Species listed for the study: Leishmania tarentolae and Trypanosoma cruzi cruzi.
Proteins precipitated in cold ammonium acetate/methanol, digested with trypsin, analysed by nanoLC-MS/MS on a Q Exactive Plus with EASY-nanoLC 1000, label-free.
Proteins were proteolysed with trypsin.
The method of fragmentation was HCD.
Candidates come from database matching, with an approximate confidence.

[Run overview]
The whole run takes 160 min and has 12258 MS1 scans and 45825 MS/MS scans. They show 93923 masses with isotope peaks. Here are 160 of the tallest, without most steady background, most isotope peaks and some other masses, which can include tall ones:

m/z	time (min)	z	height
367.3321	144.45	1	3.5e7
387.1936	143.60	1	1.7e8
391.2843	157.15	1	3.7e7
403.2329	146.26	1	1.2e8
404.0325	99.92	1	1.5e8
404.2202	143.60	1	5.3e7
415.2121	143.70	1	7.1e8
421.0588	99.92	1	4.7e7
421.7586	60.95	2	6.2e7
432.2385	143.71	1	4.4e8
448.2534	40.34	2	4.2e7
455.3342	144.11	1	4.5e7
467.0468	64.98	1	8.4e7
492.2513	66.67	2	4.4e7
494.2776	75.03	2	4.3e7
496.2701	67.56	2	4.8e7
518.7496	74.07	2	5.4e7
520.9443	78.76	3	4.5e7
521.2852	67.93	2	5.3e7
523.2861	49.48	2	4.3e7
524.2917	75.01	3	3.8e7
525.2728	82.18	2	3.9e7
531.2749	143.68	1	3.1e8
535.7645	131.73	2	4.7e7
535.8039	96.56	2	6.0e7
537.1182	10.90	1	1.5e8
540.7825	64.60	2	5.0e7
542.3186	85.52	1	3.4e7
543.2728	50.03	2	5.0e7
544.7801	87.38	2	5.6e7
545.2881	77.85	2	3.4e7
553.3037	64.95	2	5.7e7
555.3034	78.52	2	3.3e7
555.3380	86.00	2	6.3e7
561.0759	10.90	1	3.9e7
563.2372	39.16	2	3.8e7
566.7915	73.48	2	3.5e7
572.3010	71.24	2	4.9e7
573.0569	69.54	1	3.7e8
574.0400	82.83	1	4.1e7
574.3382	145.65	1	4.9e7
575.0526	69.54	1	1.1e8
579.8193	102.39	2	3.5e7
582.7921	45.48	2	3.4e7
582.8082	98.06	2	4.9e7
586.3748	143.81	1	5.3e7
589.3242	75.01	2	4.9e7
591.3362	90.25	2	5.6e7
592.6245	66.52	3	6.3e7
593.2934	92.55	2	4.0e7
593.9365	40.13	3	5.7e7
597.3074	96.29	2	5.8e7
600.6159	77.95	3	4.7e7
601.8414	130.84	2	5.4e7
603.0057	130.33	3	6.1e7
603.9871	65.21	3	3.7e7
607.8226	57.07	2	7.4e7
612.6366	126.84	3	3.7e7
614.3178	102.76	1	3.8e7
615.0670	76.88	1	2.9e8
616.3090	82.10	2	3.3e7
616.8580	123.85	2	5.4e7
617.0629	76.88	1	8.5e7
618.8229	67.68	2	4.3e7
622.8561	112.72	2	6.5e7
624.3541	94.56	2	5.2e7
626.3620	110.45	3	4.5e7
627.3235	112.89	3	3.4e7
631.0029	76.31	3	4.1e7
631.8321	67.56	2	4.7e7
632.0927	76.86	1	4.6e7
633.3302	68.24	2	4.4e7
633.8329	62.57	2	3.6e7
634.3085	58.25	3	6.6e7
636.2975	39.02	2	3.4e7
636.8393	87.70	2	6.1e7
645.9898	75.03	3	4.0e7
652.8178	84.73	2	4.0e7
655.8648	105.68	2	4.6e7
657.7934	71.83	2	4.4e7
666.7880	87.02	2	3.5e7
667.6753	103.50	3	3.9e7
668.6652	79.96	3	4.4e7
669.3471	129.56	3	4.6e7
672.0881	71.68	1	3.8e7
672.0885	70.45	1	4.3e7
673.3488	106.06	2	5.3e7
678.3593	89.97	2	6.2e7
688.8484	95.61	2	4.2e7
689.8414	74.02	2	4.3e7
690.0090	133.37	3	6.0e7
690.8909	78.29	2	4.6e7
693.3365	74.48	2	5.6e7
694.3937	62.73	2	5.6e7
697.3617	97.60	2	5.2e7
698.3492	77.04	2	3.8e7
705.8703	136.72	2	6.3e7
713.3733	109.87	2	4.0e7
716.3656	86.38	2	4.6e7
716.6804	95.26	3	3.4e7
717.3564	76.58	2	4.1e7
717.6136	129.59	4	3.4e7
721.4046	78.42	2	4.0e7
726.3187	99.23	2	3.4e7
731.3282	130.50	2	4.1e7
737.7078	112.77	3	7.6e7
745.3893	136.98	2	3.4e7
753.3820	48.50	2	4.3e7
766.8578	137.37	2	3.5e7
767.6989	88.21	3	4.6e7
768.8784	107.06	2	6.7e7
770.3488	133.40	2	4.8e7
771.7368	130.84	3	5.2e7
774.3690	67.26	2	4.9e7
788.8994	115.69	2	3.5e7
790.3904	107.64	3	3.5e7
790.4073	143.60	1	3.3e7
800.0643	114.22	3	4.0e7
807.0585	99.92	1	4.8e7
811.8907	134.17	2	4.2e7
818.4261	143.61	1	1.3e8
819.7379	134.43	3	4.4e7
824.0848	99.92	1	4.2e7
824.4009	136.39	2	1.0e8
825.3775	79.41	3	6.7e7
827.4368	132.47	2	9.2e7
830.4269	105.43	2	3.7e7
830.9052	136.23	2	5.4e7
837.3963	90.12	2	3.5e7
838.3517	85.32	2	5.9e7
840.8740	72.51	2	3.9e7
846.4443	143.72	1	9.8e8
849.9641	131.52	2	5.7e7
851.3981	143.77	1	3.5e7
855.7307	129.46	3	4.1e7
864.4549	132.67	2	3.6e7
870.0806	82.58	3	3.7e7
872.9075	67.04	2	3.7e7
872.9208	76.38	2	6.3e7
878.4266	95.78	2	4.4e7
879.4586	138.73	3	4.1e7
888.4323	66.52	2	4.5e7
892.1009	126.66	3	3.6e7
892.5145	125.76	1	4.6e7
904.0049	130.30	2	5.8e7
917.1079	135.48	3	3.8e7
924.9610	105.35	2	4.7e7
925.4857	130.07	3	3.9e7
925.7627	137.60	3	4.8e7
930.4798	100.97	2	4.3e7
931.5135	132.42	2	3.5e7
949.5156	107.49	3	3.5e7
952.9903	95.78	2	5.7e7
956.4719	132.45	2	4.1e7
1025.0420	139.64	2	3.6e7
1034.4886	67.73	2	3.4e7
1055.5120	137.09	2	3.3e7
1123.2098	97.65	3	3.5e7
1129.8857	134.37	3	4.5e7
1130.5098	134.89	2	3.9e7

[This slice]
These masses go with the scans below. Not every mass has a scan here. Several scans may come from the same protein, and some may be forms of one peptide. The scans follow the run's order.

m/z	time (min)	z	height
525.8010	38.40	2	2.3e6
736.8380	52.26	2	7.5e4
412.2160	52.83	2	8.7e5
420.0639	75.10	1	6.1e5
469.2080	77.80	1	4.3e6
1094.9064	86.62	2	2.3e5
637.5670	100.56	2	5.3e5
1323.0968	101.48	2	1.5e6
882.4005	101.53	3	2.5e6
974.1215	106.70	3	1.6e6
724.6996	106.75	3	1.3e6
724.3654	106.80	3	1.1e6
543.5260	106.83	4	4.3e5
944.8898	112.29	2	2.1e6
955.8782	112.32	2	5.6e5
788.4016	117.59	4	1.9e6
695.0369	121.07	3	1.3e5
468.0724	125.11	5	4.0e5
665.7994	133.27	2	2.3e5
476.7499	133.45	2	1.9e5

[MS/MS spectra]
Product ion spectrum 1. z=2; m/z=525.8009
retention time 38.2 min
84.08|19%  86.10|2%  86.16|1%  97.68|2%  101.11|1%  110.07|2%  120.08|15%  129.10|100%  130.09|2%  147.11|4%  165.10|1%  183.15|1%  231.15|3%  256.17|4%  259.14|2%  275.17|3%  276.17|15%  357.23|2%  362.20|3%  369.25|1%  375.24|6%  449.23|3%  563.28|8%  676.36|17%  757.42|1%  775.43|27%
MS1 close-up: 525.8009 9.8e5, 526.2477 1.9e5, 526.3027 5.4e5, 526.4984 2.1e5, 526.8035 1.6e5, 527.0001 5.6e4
What each peak is:
y1 147.11
y3 275.17
y4 362.20
y5 449.23
y6 563.28
y7 676.36
y8 775.43
b2 276.17
b3 375.24
y1-H2O 129.10
y1-NH3 130.09
y8-H2O 757.42
b2-NH3 259.14
b3-H2O 357.23
imm(K-NH3) 84.08
imm(L/I) 86.10
imm(K) 101.11
imm(F) 120.08
Peptide: FKVLNSSGAK 0.99

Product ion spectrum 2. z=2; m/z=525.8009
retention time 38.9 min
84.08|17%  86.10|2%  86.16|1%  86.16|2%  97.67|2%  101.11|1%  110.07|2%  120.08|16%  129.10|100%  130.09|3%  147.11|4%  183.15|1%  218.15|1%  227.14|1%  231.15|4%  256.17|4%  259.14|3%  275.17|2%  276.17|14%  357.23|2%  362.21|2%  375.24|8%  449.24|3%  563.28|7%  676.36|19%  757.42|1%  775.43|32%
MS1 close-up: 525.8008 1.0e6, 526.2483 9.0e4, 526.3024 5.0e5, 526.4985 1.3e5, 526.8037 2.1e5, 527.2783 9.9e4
Same precursor as scan 1. Shared peaks include that scan's b3, y1, y3, y4, y5, y6, y7 and y8.
What each peak is:
y1 147.11
y2 218.15
y3 275.17
y4 362.21
y5 449.24
y6 563.28
y7 676.36
y8 775.43
b2 276.17
b3 375.24
y1-H2O 129.10
y1-NH3 130.09
y8-H2O 757.42
b2-NH3 259.14
b3-H2O 357.23
imm(K-NH3) 84.08
imm(L/I) 86.10
imm(K) 101.11
imm(F) 120.08
Peptide: FKVLNSSGAK 0.99

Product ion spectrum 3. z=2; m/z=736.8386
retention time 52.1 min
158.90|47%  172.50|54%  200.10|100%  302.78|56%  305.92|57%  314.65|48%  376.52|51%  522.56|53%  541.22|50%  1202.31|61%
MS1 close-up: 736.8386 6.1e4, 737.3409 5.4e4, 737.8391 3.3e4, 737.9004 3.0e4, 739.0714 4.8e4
What each peak is:
b2 200.10
b5-H2O 541.22
Peptide: AQETEAEAMEHVK 0.60

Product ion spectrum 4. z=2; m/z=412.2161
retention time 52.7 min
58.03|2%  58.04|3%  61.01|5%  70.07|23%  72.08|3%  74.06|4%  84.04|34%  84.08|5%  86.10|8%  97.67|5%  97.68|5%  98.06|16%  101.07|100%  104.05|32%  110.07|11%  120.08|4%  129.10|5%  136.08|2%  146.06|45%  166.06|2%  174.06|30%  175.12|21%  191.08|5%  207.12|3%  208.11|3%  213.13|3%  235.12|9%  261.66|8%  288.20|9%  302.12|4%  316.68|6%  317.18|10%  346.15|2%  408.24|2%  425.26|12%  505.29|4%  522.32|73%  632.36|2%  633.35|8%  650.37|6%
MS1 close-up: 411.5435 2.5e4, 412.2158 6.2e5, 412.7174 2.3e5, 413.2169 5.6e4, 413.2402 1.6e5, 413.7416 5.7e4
What each peak is:
y1 175.12
y3 425.26
y4 522.32
y4²⁺ 261.66
y6 650.37
b1 174.06
b3 302.12
y3-NH3 408.24
y4-NH3 505.29
y6-NH3 633.35
y6-NH3²⁺ 317.18
a1 146.06
imm(P) 70.07
imm(L/I) 86.10
imm(M) 104.05
imm(H) 110.07
Peptide: (ac)-MAGPLHR 0.60; (ac)-MAGLPHR 0.15

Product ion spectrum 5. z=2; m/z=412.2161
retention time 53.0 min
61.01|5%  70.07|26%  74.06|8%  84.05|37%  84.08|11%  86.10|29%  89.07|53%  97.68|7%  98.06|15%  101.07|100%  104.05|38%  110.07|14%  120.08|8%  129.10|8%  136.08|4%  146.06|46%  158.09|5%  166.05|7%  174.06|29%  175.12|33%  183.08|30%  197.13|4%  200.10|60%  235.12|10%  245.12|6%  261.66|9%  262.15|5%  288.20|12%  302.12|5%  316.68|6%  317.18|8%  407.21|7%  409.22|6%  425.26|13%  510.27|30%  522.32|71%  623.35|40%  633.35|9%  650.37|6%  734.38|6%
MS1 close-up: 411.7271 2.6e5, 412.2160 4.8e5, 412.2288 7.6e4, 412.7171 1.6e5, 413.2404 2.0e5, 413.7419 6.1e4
What each peak is:
y1 175.12
y4 522.32
y4²⁺ 261.66
y6 650.37
b1 174.06
b3 302.12
y1-NH3 158.09
y6-NH3 633.35
y6-NH3²⁺ 317.18
a1 146.06
imm(P) 70.07
imm(L/I) 86.10
imm(M) 104.05
imm(H) 110.07
Peptide: (ac)-MAGLPHR 0.70; (ac)-MAGPLHR 0.05

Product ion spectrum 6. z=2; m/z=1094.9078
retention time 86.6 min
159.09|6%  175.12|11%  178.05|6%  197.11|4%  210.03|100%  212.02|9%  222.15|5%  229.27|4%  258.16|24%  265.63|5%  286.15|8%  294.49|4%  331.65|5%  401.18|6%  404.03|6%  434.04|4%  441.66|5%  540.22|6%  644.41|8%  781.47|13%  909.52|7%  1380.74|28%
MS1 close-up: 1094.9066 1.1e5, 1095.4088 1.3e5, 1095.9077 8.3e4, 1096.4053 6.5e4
What each peak is: no assignments
Peptide: no peptide assigned

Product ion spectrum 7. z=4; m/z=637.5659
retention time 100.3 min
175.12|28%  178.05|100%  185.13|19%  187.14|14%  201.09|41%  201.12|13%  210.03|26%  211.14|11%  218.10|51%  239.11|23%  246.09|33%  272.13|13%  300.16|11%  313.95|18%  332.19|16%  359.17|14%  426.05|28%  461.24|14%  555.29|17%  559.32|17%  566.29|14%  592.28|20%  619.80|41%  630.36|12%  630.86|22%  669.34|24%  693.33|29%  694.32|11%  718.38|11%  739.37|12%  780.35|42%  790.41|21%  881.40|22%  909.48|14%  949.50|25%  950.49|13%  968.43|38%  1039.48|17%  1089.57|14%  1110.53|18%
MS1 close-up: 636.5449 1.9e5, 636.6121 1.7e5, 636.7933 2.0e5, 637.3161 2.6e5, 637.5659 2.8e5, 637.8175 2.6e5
What each peak is: no assignments
Peptide: no peptide assigned

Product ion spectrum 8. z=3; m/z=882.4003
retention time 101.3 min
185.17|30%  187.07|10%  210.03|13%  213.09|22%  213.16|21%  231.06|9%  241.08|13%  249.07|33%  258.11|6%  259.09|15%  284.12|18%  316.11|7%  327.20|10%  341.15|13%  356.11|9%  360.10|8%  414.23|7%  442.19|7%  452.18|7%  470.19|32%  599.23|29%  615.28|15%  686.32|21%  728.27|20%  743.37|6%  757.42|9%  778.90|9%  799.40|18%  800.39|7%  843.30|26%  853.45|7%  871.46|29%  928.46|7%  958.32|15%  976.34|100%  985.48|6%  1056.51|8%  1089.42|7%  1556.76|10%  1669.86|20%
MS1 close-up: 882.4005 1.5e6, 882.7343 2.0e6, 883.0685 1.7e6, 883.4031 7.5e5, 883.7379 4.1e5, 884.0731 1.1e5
What each peak is:
y2 249.07
y9 976.34
y10 1089.42
b2 213.16
b3 327.20
b4 414.23
b8 757.42
b9 871.46
b15²⁺ 743.37
b16 1556.76
b16²⁺ 778.90
b17 1669.86
y2-H2O 231.06
y3-H2O 360.10
y9-H2O 958.32
b9-H2O 853.45
a2 185.17
int DA 187.07
int PD 213.09
int EE-H2O 241.08
int AGE 258.11
int EE 259.09
int PDA 284.12
int GEE 316.11
int PDAG 341.15
int PDAGE 470.19
int PDAGEE 599.23
int PPSGFE 615.28
Peptide: VLNSSGAKNPPSGFEAIPDAGEEEDD 0.90

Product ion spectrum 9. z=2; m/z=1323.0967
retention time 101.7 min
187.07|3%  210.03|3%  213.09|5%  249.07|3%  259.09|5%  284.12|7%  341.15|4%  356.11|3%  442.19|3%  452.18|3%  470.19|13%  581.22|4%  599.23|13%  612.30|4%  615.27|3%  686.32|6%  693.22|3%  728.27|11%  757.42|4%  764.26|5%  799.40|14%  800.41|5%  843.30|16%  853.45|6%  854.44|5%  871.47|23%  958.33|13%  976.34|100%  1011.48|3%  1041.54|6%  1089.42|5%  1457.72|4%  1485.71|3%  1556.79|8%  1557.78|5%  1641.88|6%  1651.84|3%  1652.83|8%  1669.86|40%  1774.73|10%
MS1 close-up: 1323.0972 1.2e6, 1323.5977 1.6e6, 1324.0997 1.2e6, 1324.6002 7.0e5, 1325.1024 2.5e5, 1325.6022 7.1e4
The same neutral mass as scan 8, at another charge and at about the same time. Recurring here: scan 8's b8, b9, b17, y2, y9 and y10.
What each peak is:
y2 249.07
y6 693.22
y7 764.26
y9 976.34
y10 1089.42
y17 1774.73
b8 757.42
b9 871.47
b17 1669.86
y9-H2O 958.33
b7-NH3 612.30
b9-H2O 853.45
b9-NH3 854.44
b17-H2O 1651.84
b17-NH3 1652.83
int DA 187.07
int PD 213.09
int EE 259.09
int PDA 284.12
int PDAG 341.15
int PDAGE 470.19
int PDAGEE 599.23
int PPSGFE 615.27
Peptide: VLNSSGAKNPPSGFEAIPDAGEEEDD 0.90

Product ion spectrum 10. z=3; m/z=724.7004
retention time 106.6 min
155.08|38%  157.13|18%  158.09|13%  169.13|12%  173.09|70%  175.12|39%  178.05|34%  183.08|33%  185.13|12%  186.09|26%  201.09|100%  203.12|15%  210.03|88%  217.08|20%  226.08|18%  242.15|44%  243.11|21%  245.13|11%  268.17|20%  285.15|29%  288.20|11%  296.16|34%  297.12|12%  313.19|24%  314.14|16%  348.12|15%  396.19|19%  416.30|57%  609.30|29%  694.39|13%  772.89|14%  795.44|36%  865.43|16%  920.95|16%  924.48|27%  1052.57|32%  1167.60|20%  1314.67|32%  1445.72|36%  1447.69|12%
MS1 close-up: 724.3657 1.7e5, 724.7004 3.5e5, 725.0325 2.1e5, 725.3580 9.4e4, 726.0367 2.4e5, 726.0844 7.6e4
What each peak is:
y1 175.12
y2 288.20
y3 416.30
y5 694.39
y6 795.44
y7 924.48
y8 1052.57
y9 1167.60
y10 1314.67
y11 1445.72
y12²⁺ 772.89
y14²⁺ 865.43
b2 201.09
y1-NH3 158.09
y15-NH3²⁺ 920.95
b2-H2O 183.08
b3-H2O 296.16
b6-H2O 609.30
a2 173.09
int AL-CO 157.13
int AL 185.13
int NA 186.09
int LQ 242.15
int QN 243.11
int NAV 285.15
int ALQ 313.19
int QNA 314.14
Peptide: EALQNAVMFDKETYDKLR picked at isotope +1 0.99

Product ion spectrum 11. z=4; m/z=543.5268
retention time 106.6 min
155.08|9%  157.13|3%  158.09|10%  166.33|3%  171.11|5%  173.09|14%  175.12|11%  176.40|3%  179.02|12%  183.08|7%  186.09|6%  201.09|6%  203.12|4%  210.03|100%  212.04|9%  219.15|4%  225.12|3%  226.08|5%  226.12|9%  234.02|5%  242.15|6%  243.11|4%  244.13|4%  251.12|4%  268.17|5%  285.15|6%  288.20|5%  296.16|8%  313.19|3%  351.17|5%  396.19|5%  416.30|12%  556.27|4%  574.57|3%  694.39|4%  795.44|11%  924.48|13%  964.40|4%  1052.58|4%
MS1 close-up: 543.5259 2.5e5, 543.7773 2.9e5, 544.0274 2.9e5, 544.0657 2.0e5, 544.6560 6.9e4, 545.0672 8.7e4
What each peak is:
y1 175.12
y2 288.20
y3 416.30
y5 694.39
y6 795.44
y7 924.48
y8 1052.58
b2 201.09
b5 556.27
y1-NH3 158.09
b2-H2O 183.08
b3-H2O 296.16
a2 173.09
int NAV 285.15
int ALQ 313.19
Peptide: EALQNAVMFDKETYDKLR 0.99

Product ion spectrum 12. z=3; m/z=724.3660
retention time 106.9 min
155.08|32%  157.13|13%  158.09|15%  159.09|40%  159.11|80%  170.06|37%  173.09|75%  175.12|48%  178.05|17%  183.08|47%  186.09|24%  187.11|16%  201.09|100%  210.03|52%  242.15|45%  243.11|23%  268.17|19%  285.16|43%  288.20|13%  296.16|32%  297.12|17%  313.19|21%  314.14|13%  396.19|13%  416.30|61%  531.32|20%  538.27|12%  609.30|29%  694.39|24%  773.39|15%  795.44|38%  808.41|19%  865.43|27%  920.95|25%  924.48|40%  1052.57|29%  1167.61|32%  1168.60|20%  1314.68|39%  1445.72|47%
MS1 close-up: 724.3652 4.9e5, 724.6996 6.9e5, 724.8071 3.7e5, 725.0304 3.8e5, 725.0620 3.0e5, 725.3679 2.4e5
The same neutral mass as scan 11, at another charge and at about the same time. The peaks in common include scan 11's b2, y1, y2, y3, y5, y6, y7 and y8.
What each peak is:
y1 175.12
y2 288.20
y3 416.30
y4 531.32
y5 694.39
y6 795.44
y7 924.48
y8 1052.57
y9 1167.61
y10 1314.68
y11 1445.72
y13²⁺ 808.41
y14²⁺ 865.43
b2 201.09
y1-NH3 158.09
y15-NH3²⁺ 920.95
b2-H2O 183.08
b3-H2O 296.16
b5-H2O 538.27
b6-H2O 609.30
a2 173.09
int NA 186.09
int LQ 242.15
int QN 243.11
int NAV 285.16
int ALQ 313.19
int QNA 314.14
Peptide: EALQNAVMFDKETYDKLR 0.99

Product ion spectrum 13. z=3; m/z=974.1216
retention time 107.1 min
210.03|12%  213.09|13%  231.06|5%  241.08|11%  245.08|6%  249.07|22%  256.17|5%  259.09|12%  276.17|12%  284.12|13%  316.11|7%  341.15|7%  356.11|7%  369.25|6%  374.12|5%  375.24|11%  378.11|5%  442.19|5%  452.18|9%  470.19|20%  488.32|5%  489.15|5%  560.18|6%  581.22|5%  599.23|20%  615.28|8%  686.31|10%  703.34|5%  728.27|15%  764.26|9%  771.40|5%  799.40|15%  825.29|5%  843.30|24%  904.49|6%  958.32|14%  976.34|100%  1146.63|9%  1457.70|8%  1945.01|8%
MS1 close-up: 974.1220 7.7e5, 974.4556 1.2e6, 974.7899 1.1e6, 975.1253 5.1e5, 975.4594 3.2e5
Relative to scan 8, this peptide measures about 275.16 Da heavier. The peaks in common include that scan's y2 and y9. Shifted by that mass: scan 8's b2 to 488.32 (b4 here), b9 to 1146.63 (b11 here), b17 to 1945.01 (b19 here).
What each peak is:
y2 249.07
y3 378.11
y7 764.26
y9 976.34
b2 276.17
b3 375.24
b4 488.32
b9 904.49
b11 1146.63
b19 1945.01
y2-H2O 231.06
y4-H2O 489.15
y9-H2O 958.32
int PD 213.09
int EE-H2O 241.08
int ED 245.08
int EE 259.09
int PDA 284.12
int GEE 316.11
int PDAG 341.15
int EED-H2O 356.11
int EED 374.12
int PDAGE 470.19
int PDAGEE 599.23
int PPSGFE 615.28
Peptide: FKVLNSSGAKNPPSGFEAIPDAGEEEDD 0.90

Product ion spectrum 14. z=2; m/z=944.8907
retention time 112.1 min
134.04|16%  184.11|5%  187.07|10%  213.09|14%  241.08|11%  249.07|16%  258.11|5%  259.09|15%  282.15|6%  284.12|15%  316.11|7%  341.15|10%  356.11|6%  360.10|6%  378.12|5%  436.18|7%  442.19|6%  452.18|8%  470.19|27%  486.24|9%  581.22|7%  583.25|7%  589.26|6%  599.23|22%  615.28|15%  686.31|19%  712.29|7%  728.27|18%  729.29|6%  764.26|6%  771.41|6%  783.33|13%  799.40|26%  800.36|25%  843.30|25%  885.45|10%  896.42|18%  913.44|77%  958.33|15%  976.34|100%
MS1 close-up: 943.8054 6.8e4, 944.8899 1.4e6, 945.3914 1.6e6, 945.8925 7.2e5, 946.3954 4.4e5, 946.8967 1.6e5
Compared with scan 9, this peptide measures about 756.41 Da lighter. Shared peaks include that scan's y2, y7 and y9. Moved by the same mass: scan 9's b17 to 913.44 (b9 here).
What each peak is:
y1 134.04
y2 249.07
y3 378.12
y7 764.26
y9 976.34
b8 800.36
b9 913.44
y3-H2O 360.10
y9-H2O 958.33
b5-NH3 436.18
b6-NH3 583.25
b7-NH3 712.29
b8-NH3 783.33
b9-NH3 896.42
a2 184.11
a9 885.45
int DA 187.07
int PD 213.09
int EE-H2O 241.08
int AGE 258.11
int EE 259.09
int PPS 282.15
int PDA 284.12
int GEE 316.11
int PDAG 341.15
int PDAGE 470.19
int PPSGF 486.24
int PSGFEA 589.26
int PDAGEE 599.23
int PPSGFE 615.28
Peptide: NPPSGFEAIPDAGEEEDD 0.90

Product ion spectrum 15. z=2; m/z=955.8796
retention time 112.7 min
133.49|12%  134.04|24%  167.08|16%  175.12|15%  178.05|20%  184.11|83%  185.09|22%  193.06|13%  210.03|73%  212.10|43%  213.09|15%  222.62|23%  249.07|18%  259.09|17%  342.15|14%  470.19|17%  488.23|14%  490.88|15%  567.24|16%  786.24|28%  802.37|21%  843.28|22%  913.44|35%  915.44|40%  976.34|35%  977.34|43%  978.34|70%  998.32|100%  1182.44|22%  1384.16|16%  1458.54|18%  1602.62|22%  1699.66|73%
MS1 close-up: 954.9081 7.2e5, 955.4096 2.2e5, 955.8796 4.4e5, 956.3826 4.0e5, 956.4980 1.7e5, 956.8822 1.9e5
What each peak is:
y1 134.04
y2 249.07
y7 786.24
y9 998.32
y11 1182.44
y13 1458.54
y15 1602.62
y16 1699.66
b2 212.10
b9 913.44
a2 184.11
int PS-H2O 167.08
int PS 185.09
int PD 213.09
int EE 259.09
Peptide: NPPSGFEAIPDAGEEEDD with a sodium ion in place of a proton (+21.982 Da) (unlocalised) 0.40

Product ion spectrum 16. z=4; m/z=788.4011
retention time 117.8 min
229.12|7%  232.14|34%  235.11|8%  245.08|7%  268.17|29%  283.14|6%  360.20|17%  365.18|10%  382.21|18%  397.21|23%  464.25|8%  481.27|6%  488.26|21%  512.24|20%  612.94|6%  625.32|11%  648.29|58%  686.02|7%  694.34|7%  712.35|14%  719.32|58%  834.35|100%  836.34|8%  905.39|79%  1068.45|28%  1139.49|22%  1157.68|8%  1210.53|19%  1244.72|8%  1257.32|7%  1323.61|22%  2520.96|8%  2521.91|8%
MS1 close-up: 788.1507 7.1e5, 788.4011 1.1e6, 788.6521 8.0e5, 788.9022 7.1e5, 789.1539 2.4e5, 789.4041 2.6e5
What each peak is: no assignments
Peptide: none found
Part of the spectrum fits: VNPAVEDLSPAQQHKLVLAAYADAC(cam)QQGR (4+), giving y2 232.14, y3 360.20, b4 382.21, b5 481.27, y4 488.26, y5 648.29, y6 719.32, y7 834.35, y8 905.39, y9 1068.45, y10 1139.49, y11 1210.53, y12 1323.61

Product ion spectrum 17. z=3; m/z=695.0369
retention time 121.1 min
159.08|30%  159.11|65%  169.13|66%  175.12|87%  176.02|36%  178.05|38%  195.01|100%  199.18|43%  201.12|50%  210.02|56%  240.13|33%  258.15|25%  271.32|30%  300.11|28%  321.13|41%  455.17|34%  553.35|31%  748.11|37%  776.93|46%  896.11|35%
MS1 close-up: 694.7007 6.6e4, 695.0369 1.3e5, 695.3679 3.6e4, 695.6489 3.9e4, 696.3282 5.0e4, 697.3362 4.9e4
What each peak is: no assignments
Peptide: not identified

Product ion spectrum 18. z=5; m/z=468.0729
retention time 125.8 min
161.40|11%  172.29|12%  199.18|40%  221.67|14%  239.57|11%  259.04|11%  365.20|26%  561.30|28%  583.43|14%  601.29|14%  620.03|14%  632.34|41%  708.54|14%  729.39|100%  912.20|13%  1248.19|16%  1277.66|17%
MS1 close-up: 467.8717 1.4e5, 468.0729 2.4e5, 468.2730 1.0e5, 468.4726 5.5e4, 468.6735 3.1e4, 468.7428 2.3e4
What each peak is: no assignments
Peptide: no peptide assigned

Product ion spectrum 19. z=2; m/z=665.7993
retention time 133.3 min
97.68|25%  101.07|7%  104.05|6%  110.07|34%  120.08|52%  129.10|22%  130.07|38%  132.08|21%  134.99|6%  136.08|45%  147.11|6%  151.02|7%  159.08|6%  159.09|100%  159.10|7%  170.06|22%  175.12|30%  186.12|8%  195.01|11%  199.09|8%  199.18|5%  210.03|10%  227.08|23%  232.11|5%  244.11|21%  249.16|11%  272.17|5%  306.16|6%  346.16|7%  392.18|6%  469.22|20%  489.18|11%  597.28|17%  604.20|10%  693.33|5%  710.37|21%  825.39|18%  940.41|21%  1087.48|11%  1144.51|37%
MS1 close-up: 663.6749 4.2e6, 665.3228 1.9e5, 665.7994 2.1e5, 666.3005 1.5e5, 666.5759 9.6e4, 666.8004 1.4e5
What each peak is:
y1 175.12
y2 306.16
y3 469.22
y4 597.28
y5 710.37
y6 825.39
y7 940.41
y8 1087.48
y9 1144.51
b2 244.11
y5-NH3 693.33
imm(Q) 101.07
imm(M) 104.05
imm(F) 120.08
imm(Y) 136.08
imm(W) 159.09
Peptide: WGFDDLQYMR 0.99

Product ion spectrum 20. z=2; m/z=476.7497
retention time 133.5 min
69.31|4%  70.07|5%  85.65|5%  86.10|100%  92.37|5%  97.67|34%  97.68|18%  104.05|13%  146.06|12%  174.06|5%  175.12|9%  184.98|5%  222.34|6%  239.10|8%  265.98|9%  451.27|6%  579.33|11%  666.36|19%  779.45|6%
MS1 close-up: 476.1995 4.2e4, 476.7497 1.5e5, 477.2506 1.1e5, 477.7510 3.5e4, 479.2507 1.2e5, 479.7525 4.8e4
What each peak is:
y1 175.12
y3 451.27
y4 579.33
y5 666.36
y6 779.45
b1 174.06
a1 146.06
imm(L/I) 86.10
imm(M) 104.05
Peptide: (ac)-MLSQYLR 0.99

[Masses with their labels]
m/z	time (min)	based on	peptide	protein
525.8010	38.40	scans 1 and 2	FKVLNSSGAK	Uncharacterized protein (A0A640KK98)
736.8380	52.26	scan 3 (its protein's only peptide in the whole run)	AQETEAEAMEHVK (uncertain)	C3H1-type domain-containing protein (A0A640K8M2), if the peptide is right (rests on one peptide)
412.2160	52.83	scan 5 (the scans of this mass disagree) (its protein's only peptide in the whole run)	(ac)-MAGLPHR (uncertain)	Uncharacterized protein (A0A640KVB0), if the peptide is right (rests on one peptide)
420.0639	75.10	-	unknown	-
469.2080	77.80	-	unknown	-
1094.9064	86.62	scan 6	unknown	-
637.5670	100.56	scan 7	unknown	-
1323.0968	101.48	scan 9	VLNSSGAKNPPSGFEAIPDAGEEEDD	Uncharacterized protein (A0A640KK98)
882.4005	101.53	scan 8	VLNSSGAKNPPSGFEAIPDAGEEEDD	Uncharacterized protein (A0A640KK98)
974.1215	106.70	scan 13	FKVLNSSGAKNPPSGFEAIPDAGEEEDD	Uncharacterized protein (A0A640KK98)
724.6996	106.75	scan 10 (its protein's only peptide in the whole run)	EALQNAVMFDKETYDKLR picked at isotope +1	40S ribosomal protein S25 (A0A640KSY7) (rests on one peptide)
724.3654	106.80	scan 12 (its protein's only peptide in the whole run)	EALQNAVMFDKETYDKLR	40S ribosomal protein S25 (A0A640KSY7) (rests on one peptide)
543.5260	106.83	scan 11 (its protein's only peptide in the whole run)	EALQNAVMFDKETYDKLR	40S ribosomal protein S25 (A0A640KSY7) (rests on one peptide)
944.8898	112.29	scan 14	NPPSGFEAIPDAGEEEDD	Uncharacterized protein (A0A640KK98)
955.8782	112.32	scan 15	NPPSGFEAIPDAGEEEDD + a sodium ion in place of a proton (+21.982 Da) (site open) (only a guess)	Uncharacterized protein (A0A640KK98), if the peptide is right
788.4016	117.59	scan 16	unknown	-
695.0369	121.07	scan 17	unknown	-
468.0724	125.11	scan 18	unknown	-
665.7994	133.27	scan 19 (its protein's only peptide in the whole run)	WGFDDLQYMR	Cytochrome c oxidase subunit 10 (A0A640KG51) (rests on one peptide)
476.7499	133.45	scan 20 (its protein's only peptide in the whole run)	(ac)-MLSQYLR	Sm domain-containing protein (A0A640KIZ1) (rests on one peptide)

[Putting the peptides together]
- Scans 1, 2, 8, 9, 13 and 14: 4 peptides of Uncharacterized protein (LtaPh_2701800, A0A640KK98). These scans cover residues 152-179 of its 179 residues. Scan 15 may belong here too.